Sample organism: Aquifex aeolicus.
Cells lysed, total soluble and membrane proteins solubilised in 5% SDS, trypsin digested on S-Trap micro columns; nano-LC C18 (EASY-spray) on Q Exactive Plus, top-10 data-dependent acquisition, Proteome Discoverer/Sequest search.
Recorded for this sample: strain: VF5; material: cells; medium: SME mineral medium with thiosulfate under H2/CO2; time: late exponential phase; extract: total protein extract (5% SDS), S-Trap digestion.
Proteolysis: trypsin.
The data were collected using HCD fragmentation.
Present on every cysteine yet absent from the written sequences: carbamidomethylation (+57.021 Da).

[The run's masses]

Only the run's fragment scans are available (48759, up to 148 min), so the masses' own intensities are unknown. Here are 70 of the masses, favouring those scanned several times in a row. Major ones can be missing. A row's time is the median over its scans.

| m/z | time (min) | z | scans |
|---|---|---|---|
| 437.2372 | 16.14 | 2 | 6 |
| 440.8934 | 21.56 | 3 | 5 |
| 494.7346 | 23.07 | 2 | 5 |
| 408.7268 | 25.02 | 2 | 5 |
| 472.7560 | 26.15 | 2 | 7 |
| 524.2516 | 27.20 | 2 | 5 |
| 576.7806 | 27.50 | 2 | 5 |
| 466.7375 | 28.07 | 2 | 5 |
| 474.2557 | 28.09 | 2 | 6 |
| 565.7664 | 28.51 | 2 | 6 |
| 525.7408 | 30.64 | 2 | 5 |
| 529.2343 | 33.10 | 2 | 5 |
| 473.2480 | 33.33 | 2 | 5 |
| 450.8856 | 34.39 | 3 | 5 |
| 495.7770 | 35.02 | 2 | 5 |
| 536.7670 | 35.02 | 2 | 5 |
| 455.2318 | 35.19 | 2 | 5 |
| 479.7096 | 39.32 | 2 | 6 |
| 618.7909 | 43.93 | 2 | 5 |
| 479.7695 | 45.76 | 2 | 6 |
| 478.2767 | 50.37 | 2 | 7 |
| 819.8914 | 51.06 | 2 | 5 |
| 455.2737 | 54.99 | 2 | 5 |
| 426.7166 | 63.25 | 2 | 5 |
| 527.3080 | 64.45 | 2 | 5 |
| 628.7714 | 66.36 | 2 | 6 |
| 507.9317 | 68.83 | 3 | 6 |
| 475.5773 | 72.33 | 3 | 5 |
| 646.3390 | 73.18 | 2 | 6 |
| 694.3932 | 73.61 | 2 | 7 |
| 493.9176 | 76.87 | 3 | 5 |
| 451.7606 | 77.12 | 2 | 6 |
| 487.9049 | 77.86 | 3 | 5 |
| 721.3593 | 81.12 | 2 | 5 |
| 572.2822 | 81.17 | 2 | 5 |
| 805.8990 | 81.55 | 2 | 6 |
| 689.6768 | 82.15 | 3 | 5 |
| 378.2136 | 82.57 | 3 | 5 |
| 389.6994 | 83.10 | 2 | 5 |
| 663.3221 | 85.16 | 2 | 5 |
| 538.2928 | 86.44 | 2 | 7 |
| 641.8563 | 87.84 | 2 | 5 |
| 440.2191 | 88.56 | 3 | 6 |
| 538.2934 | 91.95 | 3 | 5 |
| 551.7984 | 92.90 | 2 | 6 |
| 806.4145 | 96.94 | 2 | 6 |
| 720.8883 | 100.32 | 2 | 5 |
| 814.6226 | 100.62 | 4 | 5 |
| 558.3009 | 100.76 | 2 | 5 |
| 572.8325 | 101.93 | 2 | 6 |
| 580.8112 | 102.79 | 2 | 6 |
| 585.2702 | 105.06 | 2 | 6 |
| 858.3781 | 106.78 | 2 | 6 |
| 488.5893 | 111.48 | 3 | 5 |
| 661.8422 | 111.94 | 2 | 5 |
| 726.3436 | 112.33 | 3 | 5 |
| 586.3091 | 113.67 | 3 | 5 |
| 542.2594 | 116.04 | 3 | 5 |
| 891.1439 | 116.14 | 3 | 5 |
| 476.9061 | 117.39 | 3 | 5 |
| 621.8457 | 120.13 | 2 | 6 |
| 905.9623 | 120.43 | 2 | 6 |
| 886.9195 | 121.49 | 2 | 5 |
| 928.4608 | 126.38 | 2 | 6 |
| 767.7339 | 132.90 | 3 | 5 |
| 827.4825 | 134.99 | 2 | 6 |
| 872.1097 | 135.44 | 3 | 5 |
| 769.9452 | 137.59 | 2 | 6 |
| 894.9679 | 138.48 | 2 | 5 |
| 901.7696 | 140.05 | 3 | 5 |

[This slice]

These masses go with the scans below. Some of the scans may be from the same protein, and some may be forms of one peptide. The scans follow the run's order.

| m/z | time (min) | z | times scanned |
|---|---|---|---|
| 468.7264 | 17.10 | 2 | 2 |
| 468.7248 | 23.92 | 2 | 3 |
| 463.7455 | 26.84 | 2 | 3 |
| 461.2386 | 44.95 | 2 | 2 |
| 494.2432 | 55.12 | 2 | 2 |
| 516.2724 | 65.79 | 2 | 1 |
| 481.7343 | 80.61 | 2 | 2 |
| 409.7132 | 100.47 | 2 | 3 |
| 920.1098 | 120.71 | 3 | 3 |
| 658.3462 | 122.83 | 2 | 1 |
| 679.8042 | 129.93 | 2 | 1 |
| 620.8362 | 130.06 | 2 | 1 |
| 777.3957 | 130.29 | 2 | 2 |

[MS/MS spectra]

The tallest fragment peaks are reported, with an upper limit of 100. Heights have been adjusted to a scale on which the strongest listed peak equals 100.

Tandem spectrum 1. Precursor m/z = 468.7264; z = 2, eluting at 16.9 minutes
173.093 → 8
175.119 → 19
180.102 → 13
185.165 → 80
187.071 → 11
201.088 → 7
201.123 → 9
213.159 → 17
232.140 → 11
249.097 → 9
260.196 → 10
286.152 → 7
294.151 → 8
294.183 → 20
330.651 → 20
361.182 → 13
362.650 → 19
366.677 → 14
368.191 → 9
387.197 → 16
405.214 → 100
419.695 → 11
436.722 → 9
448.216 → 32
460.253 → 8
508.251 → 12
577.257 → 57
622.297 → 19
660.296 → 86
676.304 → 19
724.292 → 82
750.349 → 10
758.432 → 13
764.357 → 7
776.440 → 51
Putative IDs:
* VIM[Oxidation]ESEGR (0.99)
Protein: Uncharacterized protein (aq_644, O66885)
Assigned peaks:
* 175.119 = y1
* 185.165 = a2
* 213.159 = b2
* 232.140 = y2
* 330.651 = y6-CH4SO++
* 361.182 = y3
* 362.650 = y6++
* 448.216 = y4
* 577.257 = y5
* 660.296 = y6-CH4SO
* 724.292 = y6

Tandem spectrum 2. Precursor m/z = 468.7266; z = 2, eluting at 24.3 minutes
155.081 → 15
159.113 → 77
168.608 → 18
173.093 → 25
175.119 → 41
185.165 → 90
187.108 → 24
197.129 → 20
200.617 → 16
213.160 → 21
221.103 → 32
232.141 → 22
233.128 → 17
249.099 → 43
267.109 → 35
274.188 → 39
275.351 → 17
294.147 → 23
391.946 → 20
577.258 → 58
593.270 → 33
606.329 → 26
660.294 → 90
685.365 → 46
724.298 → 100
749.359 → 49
The same precursor as scan 1, but 7 min later. Shared peaks include scan 1's b2, y1, y2, y5 and y6.
Putative IDs:
* VIM[Oxidation]ESEGR (0.99)
Protein: Uncharacterized protein (aq_644, O66885)
Assigned peaks:
* 175.119 = y1
* 185.165 = a2
* 213.160 = b2
* 232.141 = y2
* 577.258 = y5
* 660.294 = y6-CH4SO
* 724.298 = y6

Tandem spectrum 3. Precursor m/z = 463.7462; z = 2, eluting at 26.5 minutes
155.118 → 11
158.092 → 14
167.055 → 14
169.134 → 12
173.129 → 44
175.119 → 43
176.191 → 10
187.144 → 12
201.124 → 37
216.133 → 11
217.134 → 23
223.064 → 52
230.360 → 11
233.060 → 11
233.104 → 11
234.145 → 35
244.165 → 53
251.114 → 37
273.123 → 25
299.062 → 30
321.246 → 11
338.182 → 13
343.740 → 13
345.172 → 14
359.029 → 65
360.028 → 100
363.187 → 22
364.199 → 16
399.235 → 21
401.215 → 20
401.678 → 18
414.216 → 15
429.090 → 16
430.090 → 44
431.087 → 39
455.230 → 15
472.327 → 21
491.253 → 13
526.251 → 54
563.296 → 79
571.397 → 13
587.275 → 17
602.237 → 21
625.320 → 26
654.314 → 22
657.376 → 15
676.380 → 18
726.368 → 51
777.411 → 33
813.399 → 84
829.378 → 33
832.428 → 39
Putative IDs:
* ISTVYESK (0.99)
Protein: 2-amino-4-hydroxy-6-hydroxymethyldihydropteridine pyrophosphokinase (folK, O66550)
Assigned peaks:
* 173.129 = a2
* 201.124 = b2
* 216.133 = y2-H2O
* 234.145 = y2
* 363.187 = y3
* 455.230 = precursor-NH3++
* 526.251 = y4
* 625.320 = y5
* 726.368 = y6
* 813.399 = y7

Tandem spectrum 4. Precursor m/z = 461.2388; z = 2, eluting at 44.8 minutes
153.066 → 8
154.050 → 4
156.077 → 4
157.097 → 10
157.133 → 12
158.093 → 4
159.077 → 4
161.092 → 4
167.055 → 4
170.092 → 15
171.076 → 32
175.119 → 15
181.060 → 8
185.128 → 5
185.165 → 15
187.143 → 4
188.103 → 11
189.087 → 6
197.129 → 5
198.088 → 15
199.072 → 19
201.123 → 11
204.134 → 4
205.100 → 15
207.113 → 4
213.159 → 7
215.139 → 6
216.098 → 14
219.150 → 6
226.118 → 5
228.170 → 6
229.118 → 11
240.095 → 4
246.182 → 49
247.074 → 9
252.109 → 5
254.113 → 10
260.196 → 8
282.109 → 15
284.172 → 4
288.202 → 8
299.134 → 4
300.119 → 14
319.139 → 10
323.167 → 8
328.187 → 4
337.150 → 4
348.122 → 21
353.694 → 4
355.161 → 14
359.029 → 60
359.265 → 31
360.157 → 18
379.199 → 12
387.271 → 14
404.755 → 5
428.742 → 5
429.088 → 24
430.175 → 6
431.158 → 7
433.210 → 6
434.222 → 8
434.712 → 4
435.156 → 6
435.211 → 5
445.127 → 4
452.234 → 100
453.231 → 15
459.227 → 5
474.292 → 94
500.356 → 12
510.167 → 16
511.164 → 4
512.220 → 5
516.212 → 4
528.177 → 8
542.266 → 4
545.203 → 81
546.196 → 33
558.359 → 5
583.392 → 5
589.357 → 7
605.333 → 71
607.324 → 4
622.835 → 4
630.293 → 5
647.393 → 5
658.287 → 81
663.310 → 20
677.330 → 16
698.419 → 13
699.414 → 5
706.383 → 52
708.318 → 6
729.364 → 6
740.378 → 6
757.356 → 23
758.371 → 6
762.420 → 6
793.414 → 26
Putative IDs:
* QSTMDLVK (0.99)
Protein: Uncharacterized protein (aq_644, O66885)
Assigned peaks:
* 161.092 = internal ST-CO
* 171.076 = internal ST-H2O
* 185.165 = internal LV-CO
* 188.103 = a2
* 189.087 = internal ST
* 198.088 = b2-H2O
* 199.072 = b2-NH3
* 201.123 = internal DL-CO
* 213.159 = internal LV
* 216.098 = b2
* 228.170 = y2-H2O
* 229.118 = internal DL
* 246.182 = y2
* 247.074 = internal MD
* 299.134 = b3-H2O
* 300.119 = b3-NH3
* 328.187 = internal DLV
* 348.122 = internal TMD
* 353.694 = y6++
* 359.265 = y3
* 360.157 = internal MDL
* 430.175 = b4-H2O
* 431.158 = b4-NH3
* 435.156 = internal STMD
* 452.234 = precursor-H2O++
* 459.227 = internal MDLV
* 474.292 = y4
* 545.203 = b5-H2O
* 605.333 = y5
* 658.287 = b6-H2O
* 706.383 = y6
* 757.356 = b7-H2O
* 793.414 = y7
Probable co-eluting peptide: GTDM[Oxidation]IVIR [z=2] - b2 159.077, y1 175.119, y2 288.202, y3 387.271, y4 500.356, y5 647.393, y6 762.420

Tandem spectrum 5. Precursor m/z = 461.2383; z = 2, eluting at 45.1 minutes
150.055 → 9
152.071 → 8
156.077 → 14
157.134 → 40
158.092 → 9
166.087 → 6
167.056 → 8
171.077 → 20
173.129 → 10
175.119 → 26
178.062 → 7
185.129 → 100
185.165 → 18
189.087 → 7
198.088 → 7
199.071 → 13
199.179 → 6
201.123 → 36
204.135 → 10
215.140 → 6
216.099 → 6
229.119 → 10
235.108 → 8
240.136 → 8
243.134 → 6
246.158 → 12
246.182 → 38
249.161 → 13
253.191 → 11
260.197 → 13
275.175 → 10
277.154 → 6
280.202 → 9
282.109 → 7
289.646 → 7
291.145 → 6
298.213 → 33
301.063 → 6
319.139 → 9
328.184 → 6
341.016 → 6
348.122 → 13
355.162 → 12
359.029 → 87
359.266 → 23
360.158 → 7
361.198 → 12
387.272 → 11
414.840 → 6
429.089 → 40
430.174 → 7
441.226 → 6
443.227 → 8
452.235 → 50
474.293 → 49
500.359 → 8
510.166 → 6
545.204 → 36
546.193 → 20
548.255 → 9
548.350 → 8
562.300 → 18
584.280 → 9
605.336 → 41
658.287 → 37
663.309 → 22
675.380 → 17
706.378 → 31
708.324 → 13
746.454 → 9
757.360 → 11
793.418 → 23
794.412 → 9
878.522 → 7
The same precursor as scan 4 and at about the same time. Shared peaks include that scan's b2, y2, y3, y4, y5, y6 and y7.
Putative IDs:
* QSTMDLVK (0.99)
Protein: Uncharacterized protein (aq_644, O66885)
Assigned peaks:
* 198.088 = b2-H2O
* 199.071 = b2-NH3
* 216.099 = b2
* 246.182 = y2
* 348.122 = internal TMD
* 359.266 = y3
* 360.158 = internal MDL
* 430.174 = b4-H2O
* 452.235 = precursor-H2O++
* 474.293 = y4
* 545.204 = b5-H2O
* 546.193 = b5-NH3
* 605.336 = y5
* 658.287 = b6-H2O
* 706.378 = y6
* 757.360 = b7-H2O
* 793.418 = y7

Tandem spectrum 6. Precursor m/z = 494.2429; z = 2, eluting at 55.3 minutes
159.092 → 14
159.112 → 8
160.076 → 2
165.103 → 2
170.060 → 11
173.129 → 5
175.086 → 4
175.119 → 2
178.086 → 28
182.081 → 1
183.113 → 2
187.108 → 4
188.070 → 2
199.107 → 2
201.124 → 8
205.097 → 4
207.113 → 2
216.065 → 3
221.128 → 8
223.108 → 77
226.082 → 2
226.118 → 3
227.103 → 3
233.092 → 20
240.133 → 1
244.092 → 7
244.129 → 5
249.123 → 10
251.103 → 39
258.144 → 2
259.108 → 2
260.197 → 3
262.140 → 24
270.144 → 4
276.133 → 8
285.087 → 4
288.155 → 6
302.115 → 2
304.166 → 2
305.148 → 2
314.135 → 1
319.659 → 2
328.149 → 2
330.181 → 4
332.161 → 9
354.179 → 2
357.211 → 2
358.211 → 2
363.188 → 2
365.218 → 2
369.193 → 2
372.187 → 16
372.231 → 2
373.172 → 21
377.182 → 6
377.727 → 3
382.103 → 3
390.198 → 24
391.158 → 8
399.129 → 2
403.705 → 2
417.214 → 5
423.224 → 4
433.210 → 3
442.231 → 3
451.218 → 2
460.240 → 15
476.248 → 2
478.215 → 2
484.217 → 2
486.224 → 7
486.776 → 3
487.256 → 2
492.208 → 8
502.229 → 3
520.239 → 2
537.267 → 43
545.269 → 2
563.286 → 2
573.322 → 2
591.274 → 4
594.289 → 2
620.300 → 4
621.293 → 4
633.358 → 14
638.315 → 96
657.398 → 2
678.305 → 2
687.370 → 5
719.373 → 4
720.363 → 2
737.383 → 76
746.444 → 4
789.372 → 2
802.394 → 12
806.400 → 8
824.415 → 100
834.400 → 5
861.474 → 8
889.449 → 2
Putative IDs:
* YSVTFQDK (0.99)
Protein: Uncharacterized protein (aq_644, O66885)
Assigned peaks:
* 159.112 = internal SV-CO
* 173.129 = internal VT-CO
* 183.113 = internal VT-H2O
* 187.108 = internal SV
* 201.124 = internal VT
* 221.128 = internal TF-CO
* 223.108 = a2
* 233.092 = b2-H2O
* 244.092 = internal QD
* 244.129 = y2-H2O
* 249.123 = internal TF
* 251.103 = b2
* 262.140 = y2
* 270.144 = internal SVT-H2O
* 276.133 = internal FQ
* 288.155 = internal SVT
* 319.659 = y5++
* 332.161 = b3-H2O
* 369.193 = y6++
* 372.187 = y3-H2O
* 373.172 = y3-NH3
* 377.182 = internal TFQ
* 390.198 = y3
* 391.158 = internal FQD
* 403.705 = y7-H2O++
* 423.224 = a4
* 433.210 = b4-H2O
* 451.218 = b4
* 476.248 = internal VTFQ
* 492.208 = internal TFQD
* 520.239 = y4-NH3
* 537.267 = y4
* 620.300 = y5-H2O
* 621.293 = y5-NH3
* 638.315 = y5
* 719.373 = y6-H2O
* 720.363 = y6-NH3
* 737.383 = y6
* 806.400 = y7-H2O
* 824.415 = y7
Probable co-eluting peptide: WDNLPTDK [z=2] - b2 302.115, y3 363.188, y4 460.240, y5 573.322, y6 687.370, y7 802.394

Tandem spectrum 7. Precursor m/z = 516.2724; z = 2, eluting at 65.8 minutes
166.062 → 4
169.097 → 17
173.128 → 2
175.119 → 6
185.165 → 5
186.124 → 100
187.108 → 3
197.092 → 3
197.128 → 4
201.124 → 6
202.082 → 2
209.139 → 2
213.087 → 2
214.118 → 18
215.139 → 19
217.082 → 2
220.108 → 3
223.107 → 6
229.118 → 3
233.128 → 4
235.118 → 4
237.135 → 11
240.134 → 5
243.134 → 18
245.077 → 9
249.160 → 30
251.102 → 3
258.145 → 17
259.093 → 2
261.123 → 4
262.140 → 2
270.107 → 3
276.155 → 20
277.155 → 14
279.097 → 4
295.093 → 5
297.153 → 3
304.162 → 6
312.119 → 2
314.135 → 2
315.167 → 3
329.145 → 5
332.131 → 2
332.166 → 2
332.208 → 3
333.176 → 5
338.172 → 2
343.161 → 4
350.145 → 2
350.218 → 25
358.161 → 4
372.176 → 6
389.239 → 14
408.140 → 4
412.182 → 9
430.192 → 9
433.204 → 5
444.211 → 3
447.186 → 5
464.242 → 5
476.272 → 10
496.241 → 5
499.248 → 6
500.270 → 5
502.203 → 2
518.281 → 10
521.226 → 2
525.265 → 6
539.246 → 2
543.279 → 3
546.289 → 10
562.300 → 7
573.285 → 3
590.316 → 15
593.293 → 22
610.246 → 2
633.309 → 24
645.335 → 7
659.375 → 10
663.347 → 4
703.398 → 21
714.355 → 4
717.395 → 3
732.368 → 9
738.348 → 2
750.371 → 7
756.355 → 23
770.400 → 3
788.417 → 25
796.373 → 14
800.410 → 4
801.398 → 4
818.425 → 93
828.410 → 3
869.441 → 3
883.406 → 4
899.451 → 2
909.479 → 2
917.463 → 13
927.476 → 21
Putative IDs:
* NVDLNSLEK (0.99)
Protein: Uncharacterized protein (aq_644, O66885)
Assigned peaks:
* 186.124 = a2
* 197.092 = b2-NH3
* 214.118 = b2
* 258.145 = y2-H2O
* 276.155 = y2
* 297.153 = internal LNS-H2O
* 312.119 = b3-NH3
* 315.167 = internal LNS
* 329.145 = b3
* 343.161 = internal DLN
* 389.239 = y3
* 430.192 = internal DLNS
* 444.211 = internal NSLE
* 476.272 = y4
* 539.246 = b5-NH3
* 573.285 = y5-NH3
* 590.316 = y5
* 703.398 = y6
* 800.410 = y7-H2O
* 801.398 = y7-NH3
* 818.425 = y7
Probable co-eluting peptide: IVHPDTSYDELEK [z=3] - b3 350.218, y4 518.281, b5 562.300, y5 633.309, b6 663.347, y6 796.373, y7 883.406

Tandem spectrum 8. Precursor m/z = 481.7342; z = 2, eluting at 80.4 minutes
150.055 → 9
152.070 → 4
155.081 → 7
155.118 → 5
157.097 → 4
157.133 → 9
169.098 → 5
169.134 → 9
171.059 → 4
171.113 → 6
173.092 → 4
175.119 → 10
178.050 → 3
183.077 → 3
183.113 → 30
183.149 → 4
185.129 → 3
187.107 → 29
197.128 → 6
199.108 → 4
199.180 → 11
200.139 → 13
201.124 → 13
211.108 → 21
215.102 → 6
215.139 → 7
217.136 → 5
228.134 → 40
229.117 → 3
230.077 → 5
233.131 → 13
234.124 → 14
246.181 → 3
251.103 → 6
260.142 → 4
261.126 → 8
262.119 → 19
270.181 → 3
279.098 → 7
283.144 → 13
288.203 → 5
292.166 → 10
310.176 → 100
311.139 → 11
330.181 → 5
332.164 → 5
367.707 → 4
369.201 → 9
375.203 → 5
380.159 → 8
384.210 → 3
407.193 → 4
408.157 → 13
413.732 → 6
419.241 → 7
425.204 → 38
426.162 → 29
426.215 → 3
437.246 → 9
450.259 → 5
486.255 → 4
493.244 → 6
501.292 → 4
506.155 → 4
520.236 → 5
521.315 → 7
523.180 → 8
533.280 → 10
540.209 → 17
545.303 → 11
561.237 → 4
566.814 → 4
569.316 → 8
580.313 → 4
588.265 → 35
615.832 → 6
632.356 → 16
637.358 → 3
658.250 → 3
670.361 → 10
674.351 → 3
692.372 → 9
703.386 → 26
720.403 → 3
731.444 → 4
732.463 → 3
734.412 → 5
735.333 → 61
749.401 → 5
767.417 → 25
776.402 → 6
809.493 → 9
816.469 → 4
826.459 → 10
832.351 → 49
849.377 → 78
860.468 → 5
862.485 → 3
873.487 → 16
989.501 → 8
Putative IDs:
* INFYDYK (0.99)
Protein: Uncharacterized protein (aq_644, O66885)
Assigned peaks:
* 200.139 = a2
* 211.108 = b2-NH3
* 228.134 = b2
* 292.166 = y2-H2O
* 310.176 = y2
* 375.203 = b3
* 407.193 = y3-H2O
* 425.204 = y3
* 540.209 = internal NFYD
* 588.265 = y4
* 735.333 = y5
* 832.351 = y6-NH3
* 849.377 = y6

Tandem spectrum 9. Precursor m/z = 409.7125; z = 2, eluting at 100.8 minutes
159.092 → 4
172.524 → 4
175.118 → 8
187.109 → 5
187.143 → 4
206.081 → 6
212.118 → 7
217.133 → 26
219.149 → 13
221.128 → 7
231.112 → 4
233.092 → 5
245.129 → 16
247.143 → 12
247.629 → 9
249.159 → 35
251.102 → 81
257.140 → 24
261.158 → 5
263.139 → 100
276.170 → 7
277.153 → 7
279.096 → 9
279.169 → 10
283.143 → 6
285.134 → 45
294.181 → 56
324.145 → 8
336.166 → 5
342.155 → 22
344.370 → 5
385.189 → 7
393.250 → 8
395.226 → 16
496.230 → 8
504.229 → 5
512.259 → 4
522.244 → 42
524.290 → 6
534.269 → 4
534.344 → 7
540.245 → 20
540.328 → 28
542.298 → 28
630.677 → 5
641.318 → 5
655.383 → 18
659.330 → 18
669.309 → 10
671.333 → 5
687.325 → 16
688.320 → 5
Putative IDs: not identified

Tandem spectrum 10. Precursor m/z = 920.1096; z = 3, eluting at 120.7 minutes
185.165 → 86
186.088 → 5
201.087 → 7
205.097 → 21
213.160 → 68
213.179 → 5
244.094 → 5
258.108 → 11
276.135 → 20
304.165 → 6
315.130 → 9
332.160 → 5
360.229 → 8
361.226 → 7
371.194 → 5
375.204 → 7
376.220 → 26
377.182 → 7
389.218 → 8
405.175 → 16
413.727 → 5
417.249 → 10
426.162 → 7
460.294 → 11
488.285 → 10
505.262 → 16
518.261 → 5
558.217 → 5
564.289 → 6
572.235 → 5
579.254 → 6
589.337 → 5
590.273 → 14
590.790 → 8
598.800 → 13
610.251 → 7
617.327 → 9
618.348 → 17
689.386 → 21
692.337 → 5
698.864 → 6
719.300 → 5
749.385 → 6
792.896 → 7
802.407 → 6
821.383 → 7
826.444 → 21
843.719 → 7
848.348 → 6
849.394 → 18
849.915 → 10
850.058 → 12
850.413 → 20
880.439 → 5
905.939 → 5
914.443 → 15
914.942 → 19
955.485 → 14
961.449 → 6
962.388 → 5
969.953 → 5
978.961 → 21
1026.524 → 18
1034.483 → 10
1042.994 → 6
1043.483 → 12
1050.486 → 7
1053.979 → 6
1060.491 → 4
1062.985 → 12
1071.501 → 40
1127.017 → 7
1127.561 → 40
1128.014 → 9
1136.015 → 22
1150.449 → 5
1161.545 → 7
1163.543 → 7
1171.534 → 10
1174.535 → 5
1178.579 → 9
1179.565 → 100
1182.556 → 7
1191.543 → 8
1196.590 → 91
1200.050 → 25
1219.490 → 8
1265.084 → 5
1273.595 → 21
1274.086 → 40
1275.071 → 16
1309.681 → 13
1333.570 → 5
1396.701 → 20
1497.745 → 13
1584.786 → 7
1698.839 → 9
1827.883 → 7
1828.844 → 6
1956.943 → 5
Putative IDs: not identified

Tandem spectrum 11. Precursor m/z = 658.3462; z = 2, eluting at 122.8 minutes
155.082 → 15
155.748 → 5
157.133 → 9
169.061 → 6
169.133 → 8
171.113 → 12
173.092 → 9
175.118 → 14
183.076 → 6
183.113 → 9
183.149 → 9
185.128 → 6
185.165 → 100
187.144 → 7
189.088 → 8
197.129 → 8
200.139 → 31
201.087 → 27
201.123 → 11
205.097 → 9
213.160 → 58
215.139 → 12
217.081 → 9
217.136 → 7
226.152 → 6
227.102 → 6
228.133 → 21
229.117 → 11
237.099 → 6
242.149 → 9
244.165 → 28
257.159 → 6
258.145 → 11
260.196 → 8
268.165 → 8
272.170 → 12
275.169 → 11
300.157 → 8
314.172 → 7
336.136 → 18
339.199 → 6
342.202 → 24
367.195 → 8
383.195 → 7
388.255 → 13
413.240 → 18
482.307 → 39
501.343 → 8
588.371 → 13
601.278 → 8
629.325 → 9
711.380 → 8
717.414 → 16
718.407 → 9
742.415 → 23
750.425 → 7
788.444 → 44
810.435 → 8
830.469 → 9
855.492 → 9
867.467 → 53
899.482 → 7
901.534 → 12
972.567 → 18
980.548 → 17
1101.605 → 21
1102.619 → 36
Putative IDs:
* FGMLGVNDPIPR (0.99)
Protein: Uncharacterized protein (aq_644, O66885)
Assigned peaks:
* 175.118 = y1
* 205.097 = b2
* 272.170 = y2
* 336.136 = b3
* 482.307 = y4
* 711.380 = y6
* 810.435 = y7
* 867.467 = y8
* 980.548 = y9

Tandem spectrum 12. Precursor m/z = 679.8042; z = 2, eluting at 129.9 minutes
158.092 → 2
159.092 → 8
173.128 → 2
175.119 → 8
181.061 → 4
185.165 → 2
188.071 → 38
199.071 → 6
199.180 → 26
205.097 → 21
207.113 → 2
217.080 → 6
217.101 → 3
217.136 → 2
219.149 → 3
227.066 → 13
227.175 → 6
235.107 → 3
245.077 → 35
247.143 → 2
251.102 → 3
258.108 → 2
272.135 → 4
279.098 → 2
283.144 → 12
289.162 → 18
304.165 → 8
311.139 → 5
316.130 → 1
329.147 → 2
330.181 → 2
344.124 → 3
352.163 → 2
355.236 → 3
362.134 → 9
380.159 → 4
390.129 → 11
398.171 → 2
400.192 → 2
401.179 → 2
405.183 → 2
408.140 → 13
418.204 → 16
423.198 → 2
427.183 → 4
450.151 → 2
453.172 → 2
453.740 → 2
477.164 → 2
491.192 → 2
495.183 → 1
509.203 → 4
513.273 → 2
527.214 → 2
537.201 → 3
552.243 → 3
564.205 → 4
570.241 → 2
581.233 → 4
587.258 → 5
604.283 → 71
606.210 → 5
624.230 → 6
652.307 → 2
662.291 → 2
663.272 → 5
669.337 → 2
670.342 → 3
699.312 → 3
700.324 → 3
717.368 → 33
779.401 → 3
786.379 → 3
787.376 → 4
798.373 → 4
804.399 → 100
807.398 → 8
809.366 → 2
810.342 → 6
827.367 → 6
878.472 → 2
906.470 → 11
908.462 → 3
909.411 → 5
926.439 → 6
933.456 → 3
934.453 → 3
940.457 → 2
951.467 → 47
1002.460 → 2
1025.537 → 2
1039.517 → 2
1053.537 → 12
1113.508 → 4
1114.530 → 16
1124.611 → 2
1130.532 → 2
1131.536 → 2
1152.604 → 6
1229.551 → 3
Putative IDs:
* EDYFSIWENR (0.99)
Protein: Uncharacterized protein (aq_644, O66885)
Assigned peaks:
* 158.092 = y1-NH3
* 159.092 = imm. W
* 175.119 = y1
* 207.113 = internal FS-CO
* 217.080 = a2
* 227.066 = b2-H2O
* 235.107 = internal FS
* 245.077 = b2
* 251.102 = internal DY-CO
* 272.135 = y2-NH3
* 279.098 = internal DY
* 283.144 = internal YF-CO
* 289.162 = y2
* 311.139 = internal YF
* 316.130 = internal WE
* 380.159 = internal YFS-H2O
* 390.129 = b3-H2O
* 398.171 = internal YFS
* 400.192 = y3-H2O
* 401.179 = y3-NH3
* 408.140 = b3
* 418.204 = y3
* 537.201 = b4-H2O
* 587.258 = y4-NH3
* 604.283 = y4
* 624.230 = b5-H2O
* 717.368 = y5
* 787.376 = y6-NH3
* 804.399 = y6
* 933.456 = y7-H2O
* 934.453 = y7-H2O M+1
* 951.467 = y7
* 1114.530 = y8
* 1229.551 = y9

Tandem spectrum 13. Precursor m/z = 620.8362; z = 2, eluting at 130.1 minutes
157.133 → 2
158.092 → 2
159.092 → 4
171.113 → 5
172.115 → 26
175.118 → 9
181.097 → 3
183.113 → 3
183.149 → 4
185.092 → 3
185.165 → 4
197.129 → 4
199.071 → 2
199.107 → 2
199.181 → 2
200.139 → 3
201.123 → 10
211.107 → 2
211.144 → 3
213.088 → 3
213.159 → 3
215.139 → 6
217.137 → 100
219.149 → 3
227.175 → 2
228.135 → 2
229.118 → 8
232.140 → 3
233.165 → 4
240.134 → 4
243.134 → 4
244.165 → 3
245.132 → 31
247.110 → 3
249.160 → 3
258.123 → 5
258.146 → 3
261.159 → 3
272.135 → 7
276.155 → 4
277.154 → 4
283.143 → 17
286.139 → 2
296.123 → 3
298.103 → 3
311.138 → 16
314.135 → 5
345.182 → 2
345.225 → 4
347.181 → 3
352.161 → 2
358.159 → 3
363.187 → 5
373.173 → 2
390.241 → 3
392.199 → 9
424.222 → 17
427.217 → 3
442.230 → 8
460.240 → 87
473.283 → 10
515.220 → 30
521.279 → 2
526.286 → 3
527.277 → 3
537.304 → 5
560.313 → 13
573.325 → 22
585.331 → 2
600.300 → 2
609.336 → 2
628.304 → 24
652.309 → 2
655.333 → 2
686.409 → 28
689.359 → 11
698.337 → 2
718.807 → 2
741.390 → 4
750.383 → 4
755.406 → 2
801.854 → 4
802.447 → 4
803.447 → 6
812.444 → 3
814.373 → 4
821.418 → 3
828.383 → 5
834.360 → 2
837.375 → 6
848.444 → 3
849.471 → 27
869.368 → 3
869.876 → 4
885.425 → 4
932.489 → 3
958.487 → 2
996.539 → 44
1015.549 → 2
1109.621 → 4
Putative IDs:
* MIFYLLPSEK (0.99)
Protein: Uncharacterized protein (aq_644, O66885)
Assigned peaks:
* 183.149 = internal LP-CO
* 185.092 = internal PS
* 199.181 = internal LL-CO
* 211.144 = internal LP
* 217.137 = a2
* 227.175 = internal LL
* 233.165 = internal IF-CO
* 245.132 = b2
* 249.160 = internal YL-CO
* 258.146 = y2-H2O
* 261.159 = internal IF
* 276.155 = y2
* 277.154 = internal YL
* 283.143 = internal FY-CO
* 296.123 = internal PSE-H2O
* 311.138 = internal FY
* 314.135 = internal PSE
* 363.187 = y3
* 390.241 = internal YLL
* 392.199 = b3
* 424.222 = internal IFY
* 427.217 = internal LPSE
* 442.230 = y4-H2O
* 460.240 = y4
* 537.304 = internal IFYL
* 573.325 = y5
* 686.409 = y6
* 849.471 = y7
* 996.539 = y8
* 1109.621 = y9
Probable co-eluting peptide: GNPTVEVEVELESGALGR [z=3] - y1 175.118, y2 232.140, y3 345.225, y5 473.283, y6 560.313, y7 689.359

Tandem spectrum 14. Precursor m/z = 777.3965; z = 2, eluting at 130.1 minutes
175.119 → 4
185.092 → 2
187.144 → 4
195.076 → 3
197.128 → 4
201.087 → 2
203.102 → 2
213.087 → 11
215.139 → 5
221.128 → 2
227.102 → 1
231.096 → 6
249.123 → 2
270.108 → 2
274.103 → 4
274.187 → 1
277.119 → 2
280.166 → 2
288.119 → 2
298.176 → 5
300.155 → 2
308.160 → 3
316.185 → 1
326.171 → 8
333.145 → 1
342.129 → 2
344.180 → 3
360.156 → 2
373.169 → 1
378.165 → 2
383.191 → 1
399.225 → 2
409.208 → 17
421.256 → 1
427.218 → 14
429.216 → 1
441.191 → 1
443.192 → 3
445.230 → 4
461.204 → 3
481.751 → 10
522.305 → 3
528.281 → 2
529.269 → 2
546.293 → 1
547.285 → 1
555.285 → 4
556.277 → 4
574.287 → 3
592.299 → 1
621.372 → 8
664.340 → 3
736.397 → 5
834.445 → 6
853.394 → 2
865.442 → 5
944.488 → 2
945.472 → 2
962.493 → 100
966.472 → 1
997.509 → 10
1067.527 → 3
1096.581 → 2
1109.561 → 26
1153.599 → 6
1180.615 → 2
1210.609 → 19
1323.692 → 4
Putative IDs:
* ETLTFPEDVTFVR (0.99)
Protein: Uncharacterized protein (aq_644, O66885)
Assigned peaks:
* 175.119 = y1
* 187.144 = internal TL-CO
* 197.128 = internal TL-H2O
* 203.102 = a2
* 213.087 = b2-H2O
* 215.139 = internal TL
* 221.128 = internal TF-CO
* 227.102 = internal PE
* 231.096 = b2
* 249.123 = internal TF
* 274.187 = y2
* 316.185 = a3
* 326.171 = b3-H2O
* 342.129 = internal PED
* 344.180 = b3
* 421.256 = y3
* 427.218 = b4-H2O
* 445.230 = b4
* 481.751 = y8++
* 522.305 = y4
* 555.285 = y9++
* 574.287 = b5-H2O
* 592.299 = b5
* 621.372 = y5
* 736.397 = y6
* 865.442 = y7
* 944.488 = y8-H2O
* 945.472 = y8-NH3
* 962.493 = y8
* 1109.561 = y9
* 1210.609 = y10
* 1323.692 = y11
Probable co-eluting peptide: SGEVLTIDFSEDLK [z=2] - b3 274.103, b4 373.169, y7 853.394, y8 966.472, y9 1067.527, y10 1180.615

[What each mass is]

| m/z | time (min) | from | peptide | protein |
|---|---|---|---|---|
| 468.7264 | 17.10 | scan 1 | VIM[Oxidation]ESEGR | Uncharacterized protein (O66885) |
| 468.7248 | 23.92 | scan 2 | VIM[Oxidation]ESEGR | Uncharacterized protein (O66885) |
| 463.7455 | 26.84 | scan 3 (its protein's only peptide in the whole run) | ISTVYESK | folK (rests on one peptide) |
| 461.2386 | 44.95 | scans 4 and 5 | QSTMDLVK | Uncharacterized protein (O66885) |
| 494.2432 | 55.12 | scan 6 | YSVTFQDK | Uncharacterized protein (O66885) |
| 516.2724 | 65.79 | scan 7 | NVDLNSLEK | Uncharacterized protein (O66885) |
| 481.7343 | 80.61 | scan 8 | INFYDYK | Uncharacterized protein (O66885) |
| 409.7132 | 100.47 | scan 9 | unassigned | - |
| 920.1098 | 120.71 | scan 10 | unassigned | - |
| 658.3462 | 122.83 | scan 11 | FGMLGVNDPIPR | Uncharacterized protein (O66885) |
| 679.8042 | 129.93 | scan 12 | EDYFSIWENR | Uncharacterized protein (O66885) |
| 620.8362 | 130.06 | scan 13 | MIFYLLPSEK | Uncharacterized protein (O66885) |
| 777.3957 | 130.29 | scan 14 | ETLTFPEDVTFVR | Uncharacterized protein (O66885) |

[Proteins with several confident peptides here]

- Scans 1, 2, 4, 5, 6, 7, 8, 11, 12, 13 and 14: 9 peptides of Uncharacterized protein (aq_644, O66885). These scans cover residues 1-10, 12-29, 94-113, 150-162, 190-205 and 218-225 of its 227 residues.